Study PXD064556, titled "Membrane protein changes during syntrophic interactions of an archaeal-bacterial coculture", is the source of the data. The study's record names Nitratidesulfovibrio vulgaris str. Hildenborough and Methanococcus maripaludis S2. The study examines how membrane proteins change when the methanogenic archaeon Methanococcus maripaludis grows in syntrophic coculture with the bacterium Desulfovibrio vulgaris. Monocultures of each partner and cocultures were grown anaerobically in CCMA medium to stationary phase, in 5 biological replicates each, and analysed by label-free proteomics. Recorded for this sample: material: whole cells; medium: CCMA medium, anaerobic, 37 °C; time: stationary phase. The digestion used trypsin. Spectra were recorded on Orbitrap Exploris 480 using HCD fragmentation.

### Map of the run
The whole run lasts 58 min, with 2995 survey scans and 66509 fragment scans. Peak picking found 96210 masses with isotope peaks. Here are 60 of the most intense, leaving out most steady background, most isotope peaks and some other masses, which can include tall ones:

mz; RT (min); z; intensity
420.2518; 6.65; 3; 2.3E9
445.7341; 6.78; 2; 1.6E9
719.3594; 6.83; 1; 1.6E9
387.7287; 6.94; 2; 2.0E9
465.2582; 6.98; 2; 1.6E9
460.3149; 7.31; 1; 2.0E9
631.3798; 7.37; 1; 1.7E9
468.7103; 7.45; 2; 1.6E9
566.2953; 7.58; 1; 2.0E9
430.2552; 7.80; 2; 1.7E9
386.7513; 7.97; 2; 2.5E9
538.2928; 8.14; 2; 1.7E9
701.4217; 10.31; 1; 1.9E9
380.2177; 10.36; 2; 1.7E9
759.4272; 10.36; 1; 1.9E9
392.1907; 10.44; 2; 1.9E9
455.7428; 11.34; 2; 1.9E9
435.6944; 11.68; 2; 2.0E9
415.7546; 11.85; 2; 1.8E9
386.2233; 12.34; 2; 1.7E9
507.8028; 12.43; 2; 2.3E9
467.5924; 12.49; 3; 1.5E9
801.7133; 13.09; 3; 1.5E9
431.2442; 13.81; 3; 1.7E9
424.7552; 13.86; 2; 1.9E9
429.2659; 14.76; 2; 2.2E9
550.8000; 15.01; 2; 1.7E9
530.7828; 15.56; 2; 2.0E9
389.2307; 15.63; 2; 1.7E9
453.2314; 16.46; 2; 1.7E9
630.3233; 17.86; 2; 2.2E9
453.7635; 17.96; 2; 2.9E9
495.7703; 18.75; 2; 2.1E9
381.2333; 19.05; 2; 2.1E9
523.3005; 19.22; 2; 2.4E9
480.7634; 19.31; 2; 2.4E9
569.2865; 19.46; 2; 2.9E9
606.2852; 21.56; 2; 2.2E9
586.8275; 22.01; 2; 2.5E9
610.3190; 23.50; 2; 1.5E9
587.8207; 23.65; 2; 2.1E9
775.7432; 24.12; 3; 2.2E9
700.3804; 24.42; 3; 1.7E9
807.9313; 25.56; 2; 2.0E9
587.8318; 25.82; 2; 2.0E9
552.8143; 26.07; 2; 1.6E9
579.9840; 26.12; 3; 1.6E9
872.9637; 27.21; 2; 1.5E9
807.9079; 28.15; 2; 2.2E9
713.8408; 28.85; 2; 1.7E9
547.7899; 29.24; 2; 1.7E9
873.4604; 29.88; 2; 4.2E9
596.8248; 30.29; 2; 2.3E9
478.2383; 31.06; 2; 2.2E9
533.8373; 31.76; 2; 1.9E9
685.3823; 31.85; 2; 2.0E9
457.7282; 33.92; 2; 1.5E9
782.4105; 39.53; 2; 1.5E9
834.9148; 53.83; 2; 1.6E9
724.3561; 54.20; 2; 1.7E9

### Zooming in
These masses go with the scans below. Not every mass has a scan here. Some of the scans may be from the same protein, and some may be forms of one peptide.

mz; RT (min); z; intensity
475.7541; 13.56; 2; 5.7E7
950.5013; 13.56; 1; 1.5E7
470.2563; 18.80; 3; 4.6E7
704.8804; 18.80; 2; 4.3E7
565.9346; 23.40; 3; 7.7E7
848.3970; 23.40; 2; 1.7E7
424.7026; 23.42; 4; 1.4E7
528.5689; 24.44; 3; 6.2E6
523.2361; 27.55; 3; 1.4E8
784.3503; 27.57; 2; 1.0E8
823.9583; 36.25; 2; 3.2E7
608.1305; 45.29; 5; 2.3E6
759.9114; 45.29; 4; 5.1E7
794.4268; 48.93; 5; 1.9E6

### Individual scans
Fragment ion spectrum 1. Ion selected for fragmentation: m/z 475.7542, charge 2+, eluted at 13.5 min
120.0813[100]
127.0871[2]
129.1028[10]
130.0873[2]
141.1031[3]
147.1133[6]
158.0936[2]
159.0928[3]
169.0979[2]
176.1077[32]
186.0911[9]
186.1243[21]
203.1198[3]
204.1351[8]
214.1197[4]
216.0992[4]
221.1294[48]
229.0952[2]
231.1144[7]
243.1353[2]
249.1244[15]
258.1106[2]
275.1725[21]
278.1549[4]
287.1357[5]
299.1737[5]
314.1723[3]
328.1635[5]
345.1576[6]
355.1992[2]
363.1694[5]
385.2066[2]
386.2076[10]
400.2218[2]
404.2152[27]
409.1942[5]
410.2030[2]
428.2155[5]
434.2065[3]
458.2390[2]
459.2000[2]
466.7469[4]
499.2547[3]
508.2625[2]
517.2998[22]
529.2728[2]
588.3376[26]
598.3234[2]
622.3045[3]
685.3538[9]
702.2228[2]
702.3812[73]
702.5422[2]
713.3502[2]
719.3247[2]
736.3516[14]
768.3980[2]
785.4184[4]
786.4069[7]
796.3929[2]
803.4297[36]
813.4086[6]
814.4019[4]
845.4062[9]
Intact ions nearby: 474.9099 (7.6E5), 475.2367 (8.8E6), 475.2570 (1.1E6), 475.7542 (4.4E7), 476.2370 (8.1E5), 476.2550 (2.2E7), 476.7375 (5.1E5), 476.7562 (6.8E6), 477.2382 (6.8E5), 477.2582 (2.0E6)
Ions assigned:
y1 147.1133
y2 204.1351
y3 275.1725
y4 404.2152
y5 517.2998
y6 588.3376
y7 702.3812
y8 803.4297
b2 249.1244
b3 363.1694
b4 434.2065
y1-H2O 129.1028
y1-NH3 130.0873
y2-H2O 186.1243
y4-H2O 386.2076
y7-NH3 685.3538
y8-H2O 785.4184
y8-NH3 786.4069
b2-H2O 231.1144
b3-H2O 345.1576
a2 221.1294
parent-H2O^2 466.7469
int(TN) 216.0992
int(IE) 243.1353
int(EAG) 258.1106
int(TNA) 287.1357
int(NAI) 299.1737
int(AIE) 314.1723
int(AIEA) 385.2066
int(TNAI) 400.2218
int(NAIE) 428.2155
immonium F 120.0813
Leading candidate: FTNAIEAGK
Confidence in the match: 99%
Competing matches: -
Source protein: DUF2193 domain-containing protein (MMP0961, Q6LYM9, Methanococcus maripaludis)
Another precursor seems to contribute: NVNNVMMK (2+, m/z 475.24): b2 214.1197, y2 278.1549, b3 328.1635, y3 409.1942, y4 508.2625, y5 622.3045, y6 736.3516

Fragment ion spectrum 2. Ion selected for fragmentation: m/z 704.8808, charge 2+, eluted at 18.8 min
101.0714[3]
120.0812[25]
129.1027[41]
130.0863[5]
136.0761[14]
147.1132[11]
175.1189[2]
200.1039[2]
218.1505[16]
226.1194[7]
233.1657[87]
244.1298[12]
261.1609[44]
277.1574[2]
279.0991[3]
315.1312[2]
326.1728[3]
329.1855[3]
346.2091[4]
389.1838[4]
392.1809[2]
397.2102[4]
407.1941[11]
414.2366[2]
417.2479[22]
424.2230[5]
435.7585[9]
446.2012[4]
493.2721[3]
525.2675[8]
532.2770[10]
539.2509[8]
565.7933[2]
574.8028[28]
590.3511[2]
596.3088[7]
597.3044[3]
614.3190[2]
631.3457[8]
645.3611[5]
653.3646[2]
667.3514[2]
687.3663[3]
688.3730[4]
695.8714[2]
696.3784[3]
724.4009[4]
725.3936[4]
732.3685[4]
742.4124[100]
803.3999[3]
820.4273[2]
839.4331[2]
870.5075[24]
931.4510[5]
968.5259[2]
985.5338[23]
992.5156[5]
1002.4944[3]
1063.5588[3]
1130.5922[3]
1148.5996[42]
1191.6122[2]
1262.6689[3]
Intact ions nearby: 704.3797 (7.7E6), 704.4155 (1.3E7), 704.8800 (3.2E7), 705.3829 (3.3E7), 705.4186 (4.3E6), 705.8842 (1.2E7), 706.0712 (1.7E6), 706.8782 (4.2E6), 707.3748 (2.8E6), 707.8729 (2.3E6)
Ions assigned:
y1 147.1132
y2 218.1505
y3 346.2091
y4 417.2479
y5 532.2770
y6 645.3611
y7 742.4124
y8 870.5075
y8^2 435.7585
y9 985.5338
y9^2 493.2721
y10 1148.5996
y10^2 574.8028
y11^2 631.3457
b2 261.1609
b3 424.2230
b4 539.2509
b5 667.3514
b8 992.5156
b9 1063.5588
b10 1191.6122
b10^2 596.3088
y1-H2O 129.1027
y1-NH3 130.0863
y3-NH3 329.1855
y7-H2O 724.4009
y7-NH3 725.3936
y10-H2O 1130.5922
y10-H2O^2 565.7933
a2 233.1657
parent-H2O^2 695.8714
int(AQ) 200.1039
int(DK) 244.1298
int(IY) 277.1574
int(YD) 279.0991
int(DAQ) 315.1312
int(PID) 326.1728
int(IYD) 392.1809
int(PIDA) 397.2102
int(YDK) 407.1941
int(PIDAQ) 525.2675
immonium Q 101.0714
immonium F 120.0812
immonium Y 136.0761
parent-H2O^2+i 696.3784
Leading candidate: FIYDKPIDAQAK
Confidence in the match: 99%
Competing matches: -
Source protein: DUF2193 domain-containing protein (MMP0961, Q6LYM9, Methanococcus maripaludis)

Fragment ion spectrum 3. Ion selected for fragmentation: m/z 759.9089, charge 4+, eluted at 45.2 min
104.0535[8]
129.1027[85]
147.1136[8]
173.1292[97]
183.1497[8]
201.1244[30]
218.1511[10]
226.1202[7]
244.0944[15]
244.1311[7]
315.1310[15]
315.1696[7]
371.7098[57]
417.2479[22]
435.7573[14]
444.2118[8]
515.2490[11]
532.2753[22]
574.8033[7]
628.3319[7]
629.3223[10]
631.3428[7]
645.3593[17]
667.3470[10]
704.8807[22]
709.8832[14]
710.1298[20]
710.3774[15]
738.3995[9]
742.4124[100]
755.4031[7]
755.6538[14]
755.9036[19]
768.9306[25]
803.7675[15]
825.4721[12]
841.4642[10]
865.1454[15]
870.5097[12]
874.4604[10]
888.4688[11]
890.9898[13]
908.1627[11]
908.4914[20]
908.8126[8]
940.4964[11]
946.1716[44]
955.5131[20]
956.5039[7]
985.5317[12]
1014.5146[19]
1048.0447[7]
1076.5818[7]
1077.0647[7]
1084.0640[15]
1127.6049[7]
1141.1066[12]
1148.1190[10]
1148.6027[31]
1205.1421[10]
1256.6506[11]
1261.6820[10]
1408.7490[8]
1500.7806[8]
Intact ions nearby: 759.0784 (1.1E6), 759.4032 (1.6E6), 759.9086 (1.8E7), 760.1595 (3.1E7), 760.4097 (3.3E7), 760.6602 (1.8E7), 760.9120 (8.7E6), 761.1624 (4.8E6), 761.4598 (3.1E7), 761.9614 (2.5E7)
Against scan 2, the neutral mass is about 1627.86 Da heavier. The peaks in common include scan 2's y6, y7, y8, y8^2, y9, y10, y10^2 and y11^2.
Ions assigned:
y1 147.1136
y2 218.1511
y4 417.2479
y5 532.2753
y6 645.3593
y7 742.4124
y7^2 371.7098
y8 870.5097
y8^2 435.7573
y9 985.5317
y10 1148.6027
y10^2 574.8033
y11 1261.6820
y11^2 631.3428
y12 1408.7490
y12^2 704.8807
y13^2 768.9306
y14^2 825.4721
y15^2 890.9898
y16^2 955.5131
y18^2 1076.5818
y19^2 1141.1066
y20^2 1205.1421
y20^3 803.7675
y21^3 841.4642
y22^3 865.1454
y23^3 908.1627
y24^3 946.1716
y24^4 709.8832
b2 201.1244
b3 315.1696
b4 444.2118
b5 515.2490
b6 628.3319
b9 1014.5146
b10 1127.6049
b11 1256.6506
b13 1500.7806
b15^2 888.4688
b18^2 1084.0640
b19^2 1148.1190
b24^3 940.4964
y1-H2O 129.1027
a2 173.1292
parent-H2O^4 755.4031
parent-NH3^4 755.6538
int(NE) 244.0944
int(DK) 244.1311
int(NEA) 315.1310
immonium M 104.0535
y24^4+i 710.1298
y24^4+2i 710.3774
parent-NH3^4+i 755.9036
y23^3+i 908.4914
Leading candidate: SLNEAIKEEIEMIKFIYDKPIDAQAK
Confidence in the match: 99%
Competing matches: -
Source protein: DUF2193 domain-containing protein (MMP0961, Q6LYM9, Methanococcus maripaludis)

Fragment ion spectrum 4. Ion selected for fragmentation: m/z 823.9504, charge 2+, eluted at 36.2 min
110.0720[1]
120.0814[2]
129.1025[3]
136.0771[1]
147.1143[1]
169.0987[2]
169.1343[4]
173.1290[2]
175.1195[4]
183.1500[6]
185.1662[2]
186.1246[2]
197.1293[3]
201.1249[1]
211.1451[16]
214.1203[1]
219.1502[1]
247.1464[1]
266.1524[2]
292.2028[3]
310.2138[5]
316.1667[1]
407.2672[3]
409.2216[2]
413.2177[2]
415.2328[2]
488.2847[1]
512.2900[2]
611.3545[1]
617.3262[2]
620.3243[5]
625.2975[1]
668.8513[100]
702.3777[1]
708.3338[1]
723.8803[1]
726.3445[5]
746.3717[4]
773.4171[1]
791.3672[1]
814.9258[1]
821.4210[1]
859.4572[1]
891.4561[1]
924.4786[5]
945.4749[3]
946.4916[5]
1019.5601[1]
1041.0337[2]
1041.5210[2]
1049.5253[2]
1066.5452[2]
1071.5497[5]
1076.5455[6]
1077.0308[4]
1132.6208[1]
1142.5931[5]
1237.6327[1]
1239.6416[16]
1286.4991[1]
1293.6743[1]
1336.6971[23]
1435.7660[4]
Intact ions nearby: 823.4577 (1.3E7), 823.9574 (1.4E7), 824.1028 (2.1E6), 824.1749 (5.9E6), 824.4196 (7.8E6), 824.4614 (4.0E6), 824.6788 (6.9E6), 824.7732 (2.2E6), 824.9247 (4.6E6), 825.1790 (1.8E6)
Ions assigned:
y1 175.1195
y3 409.2216
y5 625.2975
y6 726.3445
y8 924.4786
y9 1071.5497
y10 1142.5931
y11 1239.6416
y11^2 620.3243
y12 1336.6971
y12^2 668.8513
y13 1435.7660
b2 211.1451
b3 310.2138
b4 407.2672
y6-H2O 708.3338
b3-H2O 292.2028
a2 183.1500
int(PA) 169.0987
int(PV-CO) 169.1343
int(VT-CO) 173.1290
int(PV) 197.1293
int(VT) 201.1249
int(FV-CO) 219.1502
int(FV) 247.1464
int(PPA) 266.1524
int(PAF) 316.1667
int(PPAF) 413.2177
int(PAFV) 415.2328
int(PPAFV) 512.2900
int(PPAFVV) 611.3545
immonium F 120.0814
immonium Y 136.0771
Leading candidate: LPVPPAFVVTSEAYR as its M+1 isotope
Confidence in the match: 90%
Competing matches: -
Source protein: Phosphoenolpyruvate synthase (ppsA, Q6LY97, Methanococcus maripaludis)
Another precursor seems to contribute: LVDDGAHILDIGAESSRPYAAPVSLEEELAR (4+, m/z 824.17): y4 488.2847, y5 617.3262, y6 746.3717, b8 821.4210, y7 859.4572, y8 946.4916, b10 1049.5253

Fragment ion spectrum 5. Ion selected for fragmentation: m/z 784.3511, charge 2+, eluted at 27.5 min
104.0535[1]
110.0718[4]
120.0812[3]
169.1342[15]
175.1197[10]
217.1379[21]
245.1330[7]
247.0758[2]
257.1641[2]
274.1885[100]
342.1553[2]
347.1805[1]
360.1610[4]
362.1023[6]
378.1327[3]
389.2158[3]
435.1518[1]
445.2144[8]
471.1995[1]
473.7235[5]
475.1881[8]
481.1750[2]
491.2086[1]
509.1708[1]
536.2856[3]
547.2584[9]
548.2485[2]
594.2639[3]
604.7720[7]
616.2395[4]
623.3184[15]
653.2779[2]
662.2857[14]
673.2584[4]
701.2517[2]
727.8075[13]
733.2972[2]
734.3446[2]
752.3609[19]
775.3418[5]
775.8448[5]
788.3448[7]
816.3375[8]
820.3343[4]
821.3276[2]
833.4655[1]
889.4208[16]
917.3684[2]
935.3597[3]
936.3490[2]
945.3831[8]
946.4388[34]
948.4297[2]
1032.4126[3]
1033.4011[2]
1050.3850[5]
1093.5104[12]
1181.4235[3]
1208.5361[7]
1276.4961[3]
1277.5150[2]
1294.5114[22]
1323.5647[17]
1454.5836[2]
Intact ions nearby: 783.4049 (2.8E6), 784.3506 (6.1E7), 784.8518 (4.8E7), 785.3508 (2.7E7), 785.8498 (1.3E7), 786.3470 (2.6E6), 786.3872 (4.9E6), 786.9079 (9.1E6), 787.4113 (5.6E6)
Ions assigned:
y1 175.1197
y2 274.1885
y3 389.2158
y4 536.2856
y5 623.3184
y6 752.3609
y7 889.4208
y7^2 445.2144
y8 946.4388
y8^2 473.7235
y9 1093.5104
y9^2 547.2584
y10 1208.5361
y10^2 604.7720
y11 1323.5647
y11^2 662.2857
y12^2 727.8075
b2 245.1330
b3 360.1610
b4 475.1881
b7 816.3375
b8 945.3831
b9 1032.4126
b11 1294.5114
y2-NH3 257.1641
y6-H2O 734.3446
y11-H2O^2 653.2779
b11-H2O 1276.4961
a2 217.1379
a7 788.3448
parent-H2O^2 775.3418
int(MD) 247.0758
int(FGH) 342.1553
int(MDD) 362.1023
int(DDF) 378.1327
int(DDFG) 435.1518
int(FGHE) 471.1995
int(MDDF) 509.1708
immonium M 104.0535
immonium H 110.0718
immonium F 120.0812
parent-H2O^2+i 775.8448
Leading candidate: LMDDFGHESFDVR
Confidence in the match: 99%
Competing matches: -
Source protein: DUF2193 domain-containing protein (MMP0961, Q6LYM9, Methanococcus maripaludis)

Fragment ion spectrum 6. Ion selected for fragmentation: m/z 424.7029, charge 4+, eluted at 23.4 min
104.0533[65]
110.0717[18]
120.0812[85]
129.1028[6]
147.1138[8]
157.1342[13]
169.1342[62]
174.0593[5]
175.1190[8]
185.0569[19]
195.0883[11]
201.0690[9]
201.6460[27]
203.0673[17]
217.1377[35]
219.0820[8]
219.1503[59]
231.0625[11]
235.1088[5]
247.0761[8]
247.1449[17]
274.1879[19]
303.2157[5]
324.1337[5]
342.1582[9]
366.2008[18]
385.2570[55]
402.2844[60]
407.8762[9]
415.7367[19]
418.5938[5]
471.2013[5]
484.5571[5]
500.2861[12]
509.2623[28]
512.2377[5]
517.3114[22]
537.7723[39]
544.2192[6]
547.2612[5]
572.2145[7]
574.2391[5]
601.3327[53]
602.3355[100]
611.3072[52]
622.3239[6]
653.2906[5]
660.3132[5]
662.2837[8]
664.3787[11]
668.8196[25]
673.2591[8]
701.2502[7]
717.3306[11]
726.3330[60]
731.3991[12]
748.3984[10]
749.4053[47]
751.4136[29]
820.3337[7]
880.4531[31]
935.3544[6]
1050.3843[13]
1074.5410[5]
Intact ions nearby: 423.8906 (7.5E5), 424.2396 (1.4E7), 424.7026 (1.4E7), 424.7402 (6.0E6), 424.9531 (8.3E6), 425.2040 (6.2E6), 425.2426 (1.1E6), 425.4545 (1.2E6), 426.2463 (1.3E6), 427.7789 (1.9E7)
Compared with scan 5, the neutral mass is about 128.09 Da heavier. Moved by the same mass: scan 5's y1 to 303.2157 (y2 here), y2 to 402.2844 (y3 here), y3 to 517.3114 (y4 here), y4 to 664.3787 (y5 here), y5 to 751.4136 (y6 here).
Ions assigned:
y1 147.1138
y2 303.2157
y3 402.2844
y3^2 201.6460
y4 517.3114
y5 664.3787
y6 751.4136
y7 880.4531
y8^2 509.2623
y9 1074.5410
y9^2 537.7723
y10^2 611.3072
y10^3 407.8762
y11^2 668.8196
y12^2 726.3330
y12^3 484.5571
y1-H2O 129.1028
y3-NH3 385.2570
y4-NH3 500.2861
y11-NH3^2 660.3132
y12-H2O^2 717.3306
a2 217.1377
int(GH) 195.0883
int(DD-CO) 203.0673
int(MD-CO) 219.0820
int(DD) 231.0625
int(SF) 235.1088
int(MD) 247.0761
int(GHE) 324.1337
int(FGH) 342.1582
int(FGHE) 471.2013
immonium M 104.0533
immonium H 110.0717
immonium F 120.0812
Leading candidate: LMDDFGHESFDVRK
Confidence in the match: 99%
Competing matches: -
Source protein: DUF2193 domain-containing protein (MMP0961, Q6LYM9, Methanococcus maripaludis)

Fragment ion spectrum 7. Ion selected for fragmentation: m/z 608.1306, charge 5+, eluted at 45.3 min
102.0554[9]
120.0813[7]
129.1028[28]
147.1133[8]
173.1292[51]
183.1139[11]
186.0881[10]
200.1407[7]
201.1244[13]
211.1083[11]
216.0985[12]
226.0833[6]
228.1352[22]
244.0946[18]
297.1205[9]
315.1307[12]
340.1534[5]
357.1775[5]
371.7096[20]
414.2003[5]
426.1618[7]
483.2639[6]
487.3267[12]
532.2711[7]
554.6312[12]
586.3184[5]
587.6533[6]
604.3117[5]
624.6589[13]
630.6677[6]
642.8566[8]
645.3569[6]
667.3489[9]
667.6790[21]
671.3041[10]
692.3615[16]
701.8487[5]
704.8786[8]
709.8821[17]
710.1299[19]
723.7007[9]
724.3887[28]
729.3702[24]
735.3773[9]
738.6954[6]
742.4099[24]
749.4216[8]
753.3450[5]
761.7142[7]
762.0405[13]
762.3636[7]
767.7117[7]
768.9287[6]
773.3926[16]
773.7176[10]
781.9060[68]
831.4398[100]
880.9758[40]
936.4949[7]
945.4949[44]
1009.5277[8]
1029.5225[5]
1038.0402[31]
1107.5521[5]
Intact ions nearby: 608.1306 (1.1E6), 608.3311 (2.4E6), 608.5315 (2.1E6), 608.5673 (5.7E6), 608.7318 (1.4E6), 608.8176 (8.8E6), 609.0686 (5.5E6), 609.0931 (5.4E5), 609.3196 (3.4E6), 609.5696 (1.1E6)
Same neutral mass as scan 3, in a different charge state and at about the same time. Recurring here: that scan's b2, y1, y5, y6, y7, y7^2, y12^2 and y13^2.
Ions assigned:
y1 147.1133
y5 532.2711
y6 645.3569
y7 742.4099
y7^2 371.7096
y12^2 704.8786
y13^2 768.9287
b2 201.1244
y1-H2O 129.1028
y2-H2O 200.1407
b2-H2O 183.1139
b16-NH3^2 936.4949
a2 173.1292
int(NEA-H2O) 297.1205
int(NEA) 315.1307
immonium E 102.0554
immonium F 120.0813
Leading candidate: SLNEAIKEEIEMIKFIYDKPIDAQAK
Confidence in the match: 90%
Competing matches: -
Source protein: DUF2193 domain-containing protein (MMP0961, Q6LYM9, Methanococcus maripaludis)
Another precursor seems to contribute: LNEGQEVVDYLREHFDLNLK (4+, m/z 608.57): b2 228.1352, b3 357.1775, b4 414.2003, y4 487.3267, b6 671.3041, y6 749.4216

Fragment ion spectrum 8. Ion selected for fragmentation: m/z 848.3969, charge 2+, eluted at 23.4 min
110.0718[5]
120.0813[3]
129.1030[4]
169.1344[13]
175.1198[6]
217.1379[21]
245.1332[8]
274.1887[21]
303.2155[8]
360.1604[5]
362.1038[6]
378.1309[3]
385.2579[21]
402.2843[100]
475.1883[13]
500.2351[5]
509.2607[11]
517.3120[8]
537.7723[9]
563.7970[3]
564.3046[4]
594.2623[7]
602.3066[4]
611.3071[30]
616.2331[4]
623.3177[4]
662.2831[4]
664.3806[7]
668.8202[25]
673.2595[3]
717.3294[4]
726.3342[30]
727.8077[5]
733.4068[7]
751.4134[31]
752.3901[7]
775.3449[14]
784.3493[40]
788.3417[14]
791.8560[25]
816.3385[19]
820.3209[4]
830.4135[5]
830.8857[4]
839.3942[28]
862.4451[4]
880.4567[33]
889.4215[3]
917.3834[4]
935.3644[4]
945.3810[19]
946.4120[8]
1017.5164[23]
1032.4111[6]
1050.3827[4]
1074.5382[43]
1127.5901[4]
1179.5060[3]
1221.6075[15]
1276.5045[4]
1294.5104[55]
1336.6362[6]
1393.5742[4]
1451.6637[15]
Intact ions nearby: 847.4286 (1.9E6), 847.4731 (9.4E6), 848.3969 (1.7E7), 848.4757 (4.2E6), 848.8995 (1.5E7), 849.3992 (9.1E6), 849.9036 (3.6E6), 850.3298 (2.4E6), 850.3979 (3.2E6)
The same neutral mass as scan 6, in a different charge state and at about the same time. Recurring here: scan 6's y6, y7, y8^2, y9, y9^2, y10^2, y11^2 and y12^2.
Ions assigned:
y2 303.2155
y3 402.2843
y4 517.3120
y5 664.3806
y6 751.4134
y7 880.4567
y8 1017.5164
y8^2 509.2607
y9 1074.5382
y9^2 537.7723
y10 1221.6075
y10^2 611.3071
y11 1336.6362
y11^2 668.8202
y12 1451.6637
y12^2 726.3342
y13^2 791.8560
b2 245.1332
b3 360.1604
b4 475.1883
b7 816.3385
b8 945.3810
b9 1032.4111
b11 1294.5104
b12 1393.5742
b13^2 775.3449
y1-H2O 129.1030
y3-NH3 385.2579
y6-H2O 733.4068
y7-H2O 862.4451
y10-H2O^2 602.3066
y12-H2O^2 717.3294
b11-H2O 1276.5045
a2 217.1379
a7 788.3417
a8 917.3834
parent-H2O^2 839.3942
int(MDD) 362.1038
int(DDF) 378.1309
immonium H 110.0718
immonium F 120.0813
Leading candidate: LMDDFGHESFDVRK
Confidence in the match: 99%
Competing matches: -
Source protein: DUF2193 domain-containing protein (MMP0961, Q6LYM9, Methanococcus maripaludis)

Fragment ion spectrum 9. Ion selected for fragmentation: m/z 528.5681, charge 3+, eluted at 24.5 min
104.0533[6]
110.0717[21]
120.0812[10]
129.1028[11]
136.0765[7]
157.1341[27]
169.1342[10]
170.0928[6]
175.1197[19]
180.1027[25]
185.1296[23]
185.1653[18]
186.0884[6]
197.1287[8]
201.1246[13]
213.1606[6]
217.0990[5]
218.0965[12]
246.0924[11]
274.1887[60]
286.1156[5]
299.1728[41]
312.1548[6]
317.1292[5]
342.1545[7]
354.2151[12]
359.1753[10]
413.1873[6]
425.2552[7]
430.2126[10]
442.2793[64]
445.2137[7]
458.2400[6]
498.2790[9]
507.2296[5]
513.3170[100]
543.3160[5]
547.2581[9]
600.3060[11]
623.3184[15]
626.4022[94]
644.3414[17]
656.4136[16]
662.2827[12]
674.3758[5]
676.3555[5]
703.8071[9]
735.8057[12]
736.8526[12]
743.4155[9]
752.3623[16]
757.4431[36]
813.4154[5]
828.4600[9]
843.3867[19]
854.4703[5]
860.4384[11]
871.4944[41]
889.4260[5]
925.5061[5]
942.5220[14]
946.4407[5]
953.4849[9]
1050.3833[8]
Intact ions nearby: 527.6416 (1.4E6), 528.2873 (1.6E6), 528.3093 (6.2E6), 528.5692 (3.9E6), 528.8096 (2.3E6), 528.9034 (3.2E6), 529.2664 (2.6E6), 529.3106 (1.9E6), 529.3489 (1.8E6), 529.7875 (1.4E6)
Against scan 5, the neutral mass is about 15.99 Da heavier. Recurring here: scan 5's y2, y5, y6, y7, y7^2, y8, y9^2 and y11^2. Moved by the same mass, divided by the ion's charge: that scan's y12^2 to 735.8057.
Ions assigned:
y1 175.1197
y2 274.1887
y5 623.3184
y6 752.3623
y7 889.4260
y7^2 445.2137
y8 946.4407
y9^2 547.2581
y11^2 662.2827
y12^2 735.8057
y12-CH4SO^2 703.8071
b2-CH4SO 197.1287
b3-CH4SO 312.1548
immonium M 104.0533
immonium H 110.0717
immonium F 120.0812
Leading candidate: LM[Oxidation]DDFGHESFDVR
Confidence in the match: 99%
Competing matches: -
Source protein: DUF2193 domain-containing protein (MMP0961, Q6LYM9, Methanococcus maripaludis)

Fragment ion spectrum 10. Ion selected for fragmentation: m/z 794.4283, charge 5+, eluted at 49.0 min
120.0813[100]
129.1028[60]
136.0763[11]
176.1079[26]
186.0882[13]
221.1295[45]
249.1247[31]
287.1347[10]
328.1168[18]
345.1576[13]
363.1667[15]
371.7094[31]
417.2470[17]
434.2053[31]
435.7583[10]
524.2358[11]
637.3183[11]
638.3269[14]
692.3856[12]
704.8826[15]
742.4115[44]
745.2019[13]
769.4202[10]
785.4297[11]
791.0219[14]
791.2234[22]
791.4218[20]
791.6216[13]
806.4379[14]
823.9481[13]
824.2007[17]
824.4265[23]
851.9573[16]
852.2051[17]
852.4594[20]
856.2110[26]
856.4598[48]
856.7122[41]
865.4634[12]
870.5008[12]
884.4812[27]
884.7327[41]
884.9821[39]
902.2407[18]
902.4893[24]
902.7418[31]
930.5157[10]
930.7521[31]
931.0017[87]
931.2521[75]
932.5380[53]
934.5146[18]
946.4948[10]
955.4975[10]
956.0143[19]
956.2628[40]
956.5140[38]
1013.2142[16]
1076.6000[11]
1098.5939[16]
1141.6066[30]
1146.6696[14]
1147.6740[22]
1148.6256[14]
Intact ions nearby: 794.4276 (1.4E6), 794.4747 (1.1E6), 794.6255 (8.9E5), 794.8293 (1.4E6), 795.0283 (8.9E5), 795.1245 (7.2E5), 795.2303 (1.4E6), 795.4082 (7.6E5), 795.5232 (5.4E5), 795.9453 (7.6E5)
Relative to scan 7, the neutral mass is about 931.49 Da heavier. Recurring here: that scan's y7, y7^2 and y12^2.
Ions assigned:
y4 417.2470
y7 742.4115
y7^2 371.7094
y8 870.5008
y8^2 435.7583
y12^2 704.8826
y16^2 955.4975
b2 249.1247
b3 363.1667
b4 434.2053
y1-H2O 129.1028
y16-H2O^2 946.4948
b3-H2O 345.1576
a2 221.1295
parent-NH3^5 791.0219
int(TNA) 287.1347
immonium F 120.0813
immonium Y 136.0763
parent-NH3^5+i 791.2234
parent-NH3^5+2i 791.4218
parent-NH3^5+3i 791.6216
Leading candidate: FTNAIEAGKSLNEAIKEEIEMIKFIYDKPIDAQAK
Confidence in the match: 60%
Competing matches: -
Source protein: DUF2193 domain-containing protein (MMP0961, Q6LYM9, Methanococcus maripaludis), if the peptide is right

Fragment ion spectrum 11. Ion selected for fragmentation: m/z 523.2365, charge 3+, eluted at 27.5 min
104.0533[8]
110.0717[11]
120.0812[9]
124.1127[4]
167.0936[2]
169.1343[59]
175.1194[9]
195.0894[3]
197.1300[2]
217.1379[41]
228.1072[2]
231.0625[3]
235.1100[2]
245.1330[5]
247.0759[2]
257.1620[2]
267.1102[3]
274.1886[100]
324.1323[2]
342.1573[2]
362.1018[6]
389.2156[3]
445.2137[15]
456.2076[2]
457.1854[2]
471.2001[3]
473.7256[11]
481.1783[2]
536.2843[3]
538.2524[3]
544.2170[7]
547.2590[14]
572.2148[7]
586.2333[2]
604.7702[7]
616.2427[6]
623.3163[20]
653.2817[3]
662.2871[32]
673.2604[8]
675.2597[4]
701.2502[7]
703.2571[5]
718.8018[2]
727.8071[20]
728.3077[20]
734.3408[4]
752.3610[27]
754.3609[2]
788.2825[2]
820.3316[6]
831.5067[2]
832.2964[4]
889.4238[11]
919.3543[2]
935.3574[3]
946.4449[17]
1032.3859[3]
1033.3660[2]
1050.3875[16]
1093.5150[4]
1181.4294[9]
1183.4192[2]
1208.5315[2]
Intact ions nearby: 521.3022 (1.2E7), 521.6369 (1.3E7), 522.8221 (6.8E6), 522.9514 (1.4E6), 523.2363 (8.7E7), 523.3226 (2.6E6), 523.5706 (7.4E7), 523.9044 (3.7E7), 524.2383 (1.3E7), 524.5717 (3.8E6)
The same neutral mass as scan 5, in a different charge state and at about the same time. The peaks in common include that scan's y8, y8^2, y9, y9^2, y10, y10^2, y11^2 and y12^2.
Ions assigned:
y1 175.1194
y2 274.1886
y3 389.2156
y4 536.2843
y5 623.3163
y6 752.3610
y7 889.4238
y7^2 445.2137
y8 946.4449
y8^2 473.7256
y9 1093.5150
y9^2 547.2590
y10 1208.5315
y10^2 604.7702
y11^2 662.2871
y12^2 727.8071
b2 245.1330
y2-NH3 257.1620
y9-H2O^2 538.2524
y11-H2O^2 653.2817
y12-H2O^2 718.8018
a2 217.1379
int(GH-CO) 167.0936
int(GH) 195.0894
int(DD) 231.0625
int(SF) 235.1100
int(MD) 247.0759
int(HE) 267.1102
int(GHE) 324.1323
int(FGH) 342.1573
int(MDD) 362.1018
int(DFGH) 457.1854
int(FGHE) 471.2001
immonium M 104.0533
immonium H 110.0717
immonium F 120.0812
y12^2+i 728.3077
Leading candidate: LMDDFGHESFDVR
Confidence in the match: 99%
Competing matches: -
Source protein: DUF2193 domain-containing protein (MMP0961, Q6LYM9, Methanococcus maripaludis)

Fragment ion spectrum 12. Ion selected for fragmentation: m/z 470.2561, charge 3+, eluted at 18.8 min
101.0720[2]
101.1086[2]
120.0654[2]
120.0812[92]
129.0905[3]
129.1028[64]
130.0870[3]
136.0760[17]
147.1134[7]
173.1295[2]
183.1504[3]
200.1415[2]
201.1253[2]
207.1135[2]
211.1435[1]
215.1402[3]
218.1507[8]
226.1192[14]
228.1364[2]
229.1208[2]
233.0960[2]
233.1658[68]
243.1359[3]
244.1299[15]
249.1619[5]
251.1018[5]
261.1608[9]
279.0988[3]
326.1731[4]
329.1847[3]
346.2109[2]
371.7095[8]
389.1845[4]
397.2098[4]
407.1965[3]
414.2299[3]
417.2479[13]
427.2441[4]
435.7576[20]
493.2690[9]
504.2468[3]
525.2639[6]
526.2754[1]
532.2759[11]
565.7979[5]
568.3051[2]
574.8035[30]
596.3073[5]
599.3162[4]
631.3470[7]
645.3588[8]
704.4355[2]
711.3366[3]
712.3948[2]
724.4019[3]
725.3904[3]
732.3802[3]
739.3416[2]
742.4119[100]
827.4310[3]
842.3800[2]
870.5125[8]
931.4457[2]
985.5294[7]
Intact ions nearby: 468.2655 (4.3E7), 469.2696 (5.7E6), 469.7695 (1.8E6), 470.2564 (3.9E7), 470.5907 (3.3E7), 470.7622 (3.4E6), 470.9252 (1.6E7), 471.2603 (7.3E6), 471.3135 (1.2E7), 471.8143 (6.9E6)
The same neutral mass as scan 2, in a different charge state and at about the same time. Shared peaks include scan 2's y6, y7, y8, y8^2, y9, y9^2, y10^2 and y11^2.
Ions assigned:
y1 147.1134
y2 218.1507
y3 346.2109
y4 417.2479
y5 532.2759
y6 645.3588
y7 742.4119
y7^2 371.7095
y8 870.5125
y8^2 435.7576
y9 985.5294
y9^2 493.2690
y10^2 574.8035
y11^2 631.3470
b2 261.1608
b10^2 596.3073
y1-H2O 129.1028
y1-NH3 130.0870
y2-H2O 200.1415
y2-NH3 201.1253
y3-NH3 329.1847
y7-H2O 724.4019
y7-NH3 725.3904
y8-NH3^2 427.2441
y10-H2O^2 565.7979
a2 233.1658
int(PI-CO) 183.1504
int(PI) 211.1435
int(ID) 229.1208
int(DK) 244.1299
int(YD-CO) 251.1018
int(YD) 279.0988
int(PID) 326.1731
int(PIDA) 397.2098
int(YDK) 407.1965
int(YDKP) 504.2468
immonium Q 101.0720
immonium K 101.1086
immonium F 120.0812
immonium Y 136.0760
Leading candidate: FIYDKPIDAQAK
Confidence in the match: 99%
Competing matches: -
Source protein: DUF2193 domain-containing protein (MMP0961, Q6LYM9, Methanococcus maripaludis)

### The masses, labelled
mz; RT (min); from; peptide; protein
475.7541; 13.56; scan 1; FTNAIEAGK; DUF2193 domain-containing protein (Q6LYM9)
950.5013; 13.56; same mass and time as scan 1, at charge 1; FTNAIEAGK; DUF2193 domain-containing protein (Q6LYM9)
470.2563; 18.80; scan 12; FIYDKPIDAQAK; DUF2193 domain-containing protein (Q6LYM9)
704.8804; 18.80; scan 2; FIYDKPIDAQAK; DUF2193 domain-containing protein (Q6LYM9)
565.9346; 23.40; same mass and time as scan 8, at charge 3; LMDDFGHESFDVRK; DUF2193 domain-containing protein (Q6LYM9)
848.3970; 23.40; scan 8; LMDDFGHESFDVRK; DUF2193 domain-containing protein (Q6LYM9)
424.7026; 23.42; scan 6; LMDDFGHESFDVRK; DUF2193 domain-containing protein (Q6LYM9)
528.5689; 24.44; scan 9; LM[Oxidation]DDFGHESFDVR; DUF2193 domain-containing protein (Q6LYM9)
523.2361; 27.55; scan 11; LMDDFGHESFDVR; DUF2193 domain-containing protein (Q6LYM9)
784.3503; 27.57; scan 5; LMDDFGHESFDVR; DUF2193 domain-containing protein (Q6LYM9)
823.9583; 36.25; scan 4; LPVPPAFVVTSEAYR as its M+1 isotope; ppsA
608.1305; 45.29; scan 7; SLNEAIKEEIEMIKFIYDKPIDAQAK; DUF2193 domain-containing protein (Q6LYM9)
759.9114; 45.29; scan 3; SLNEAIKEEIEMIKFIYDKPIDAQAK; DUF2193 domain-containing protein (Q6LYM9)
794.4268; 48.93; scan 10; FTNAIEAGKSLNEAIKEEIEMIKFIYDKPIDAQAK (uncertain); DUF2193 domain-containing protein (Q6LYM9), if the peptide is right

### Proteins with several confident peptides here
- Scans 1, 2, 3, 5, 6, 7, 8, 9, 11 and 12: 5 peptides of DUF2193 domain-containing protein (MMP0961, Q6LYM9, Methanococcus maripaludis). These scans cover residues 189-237 of its 499 residues. Scan 10 may belong here too.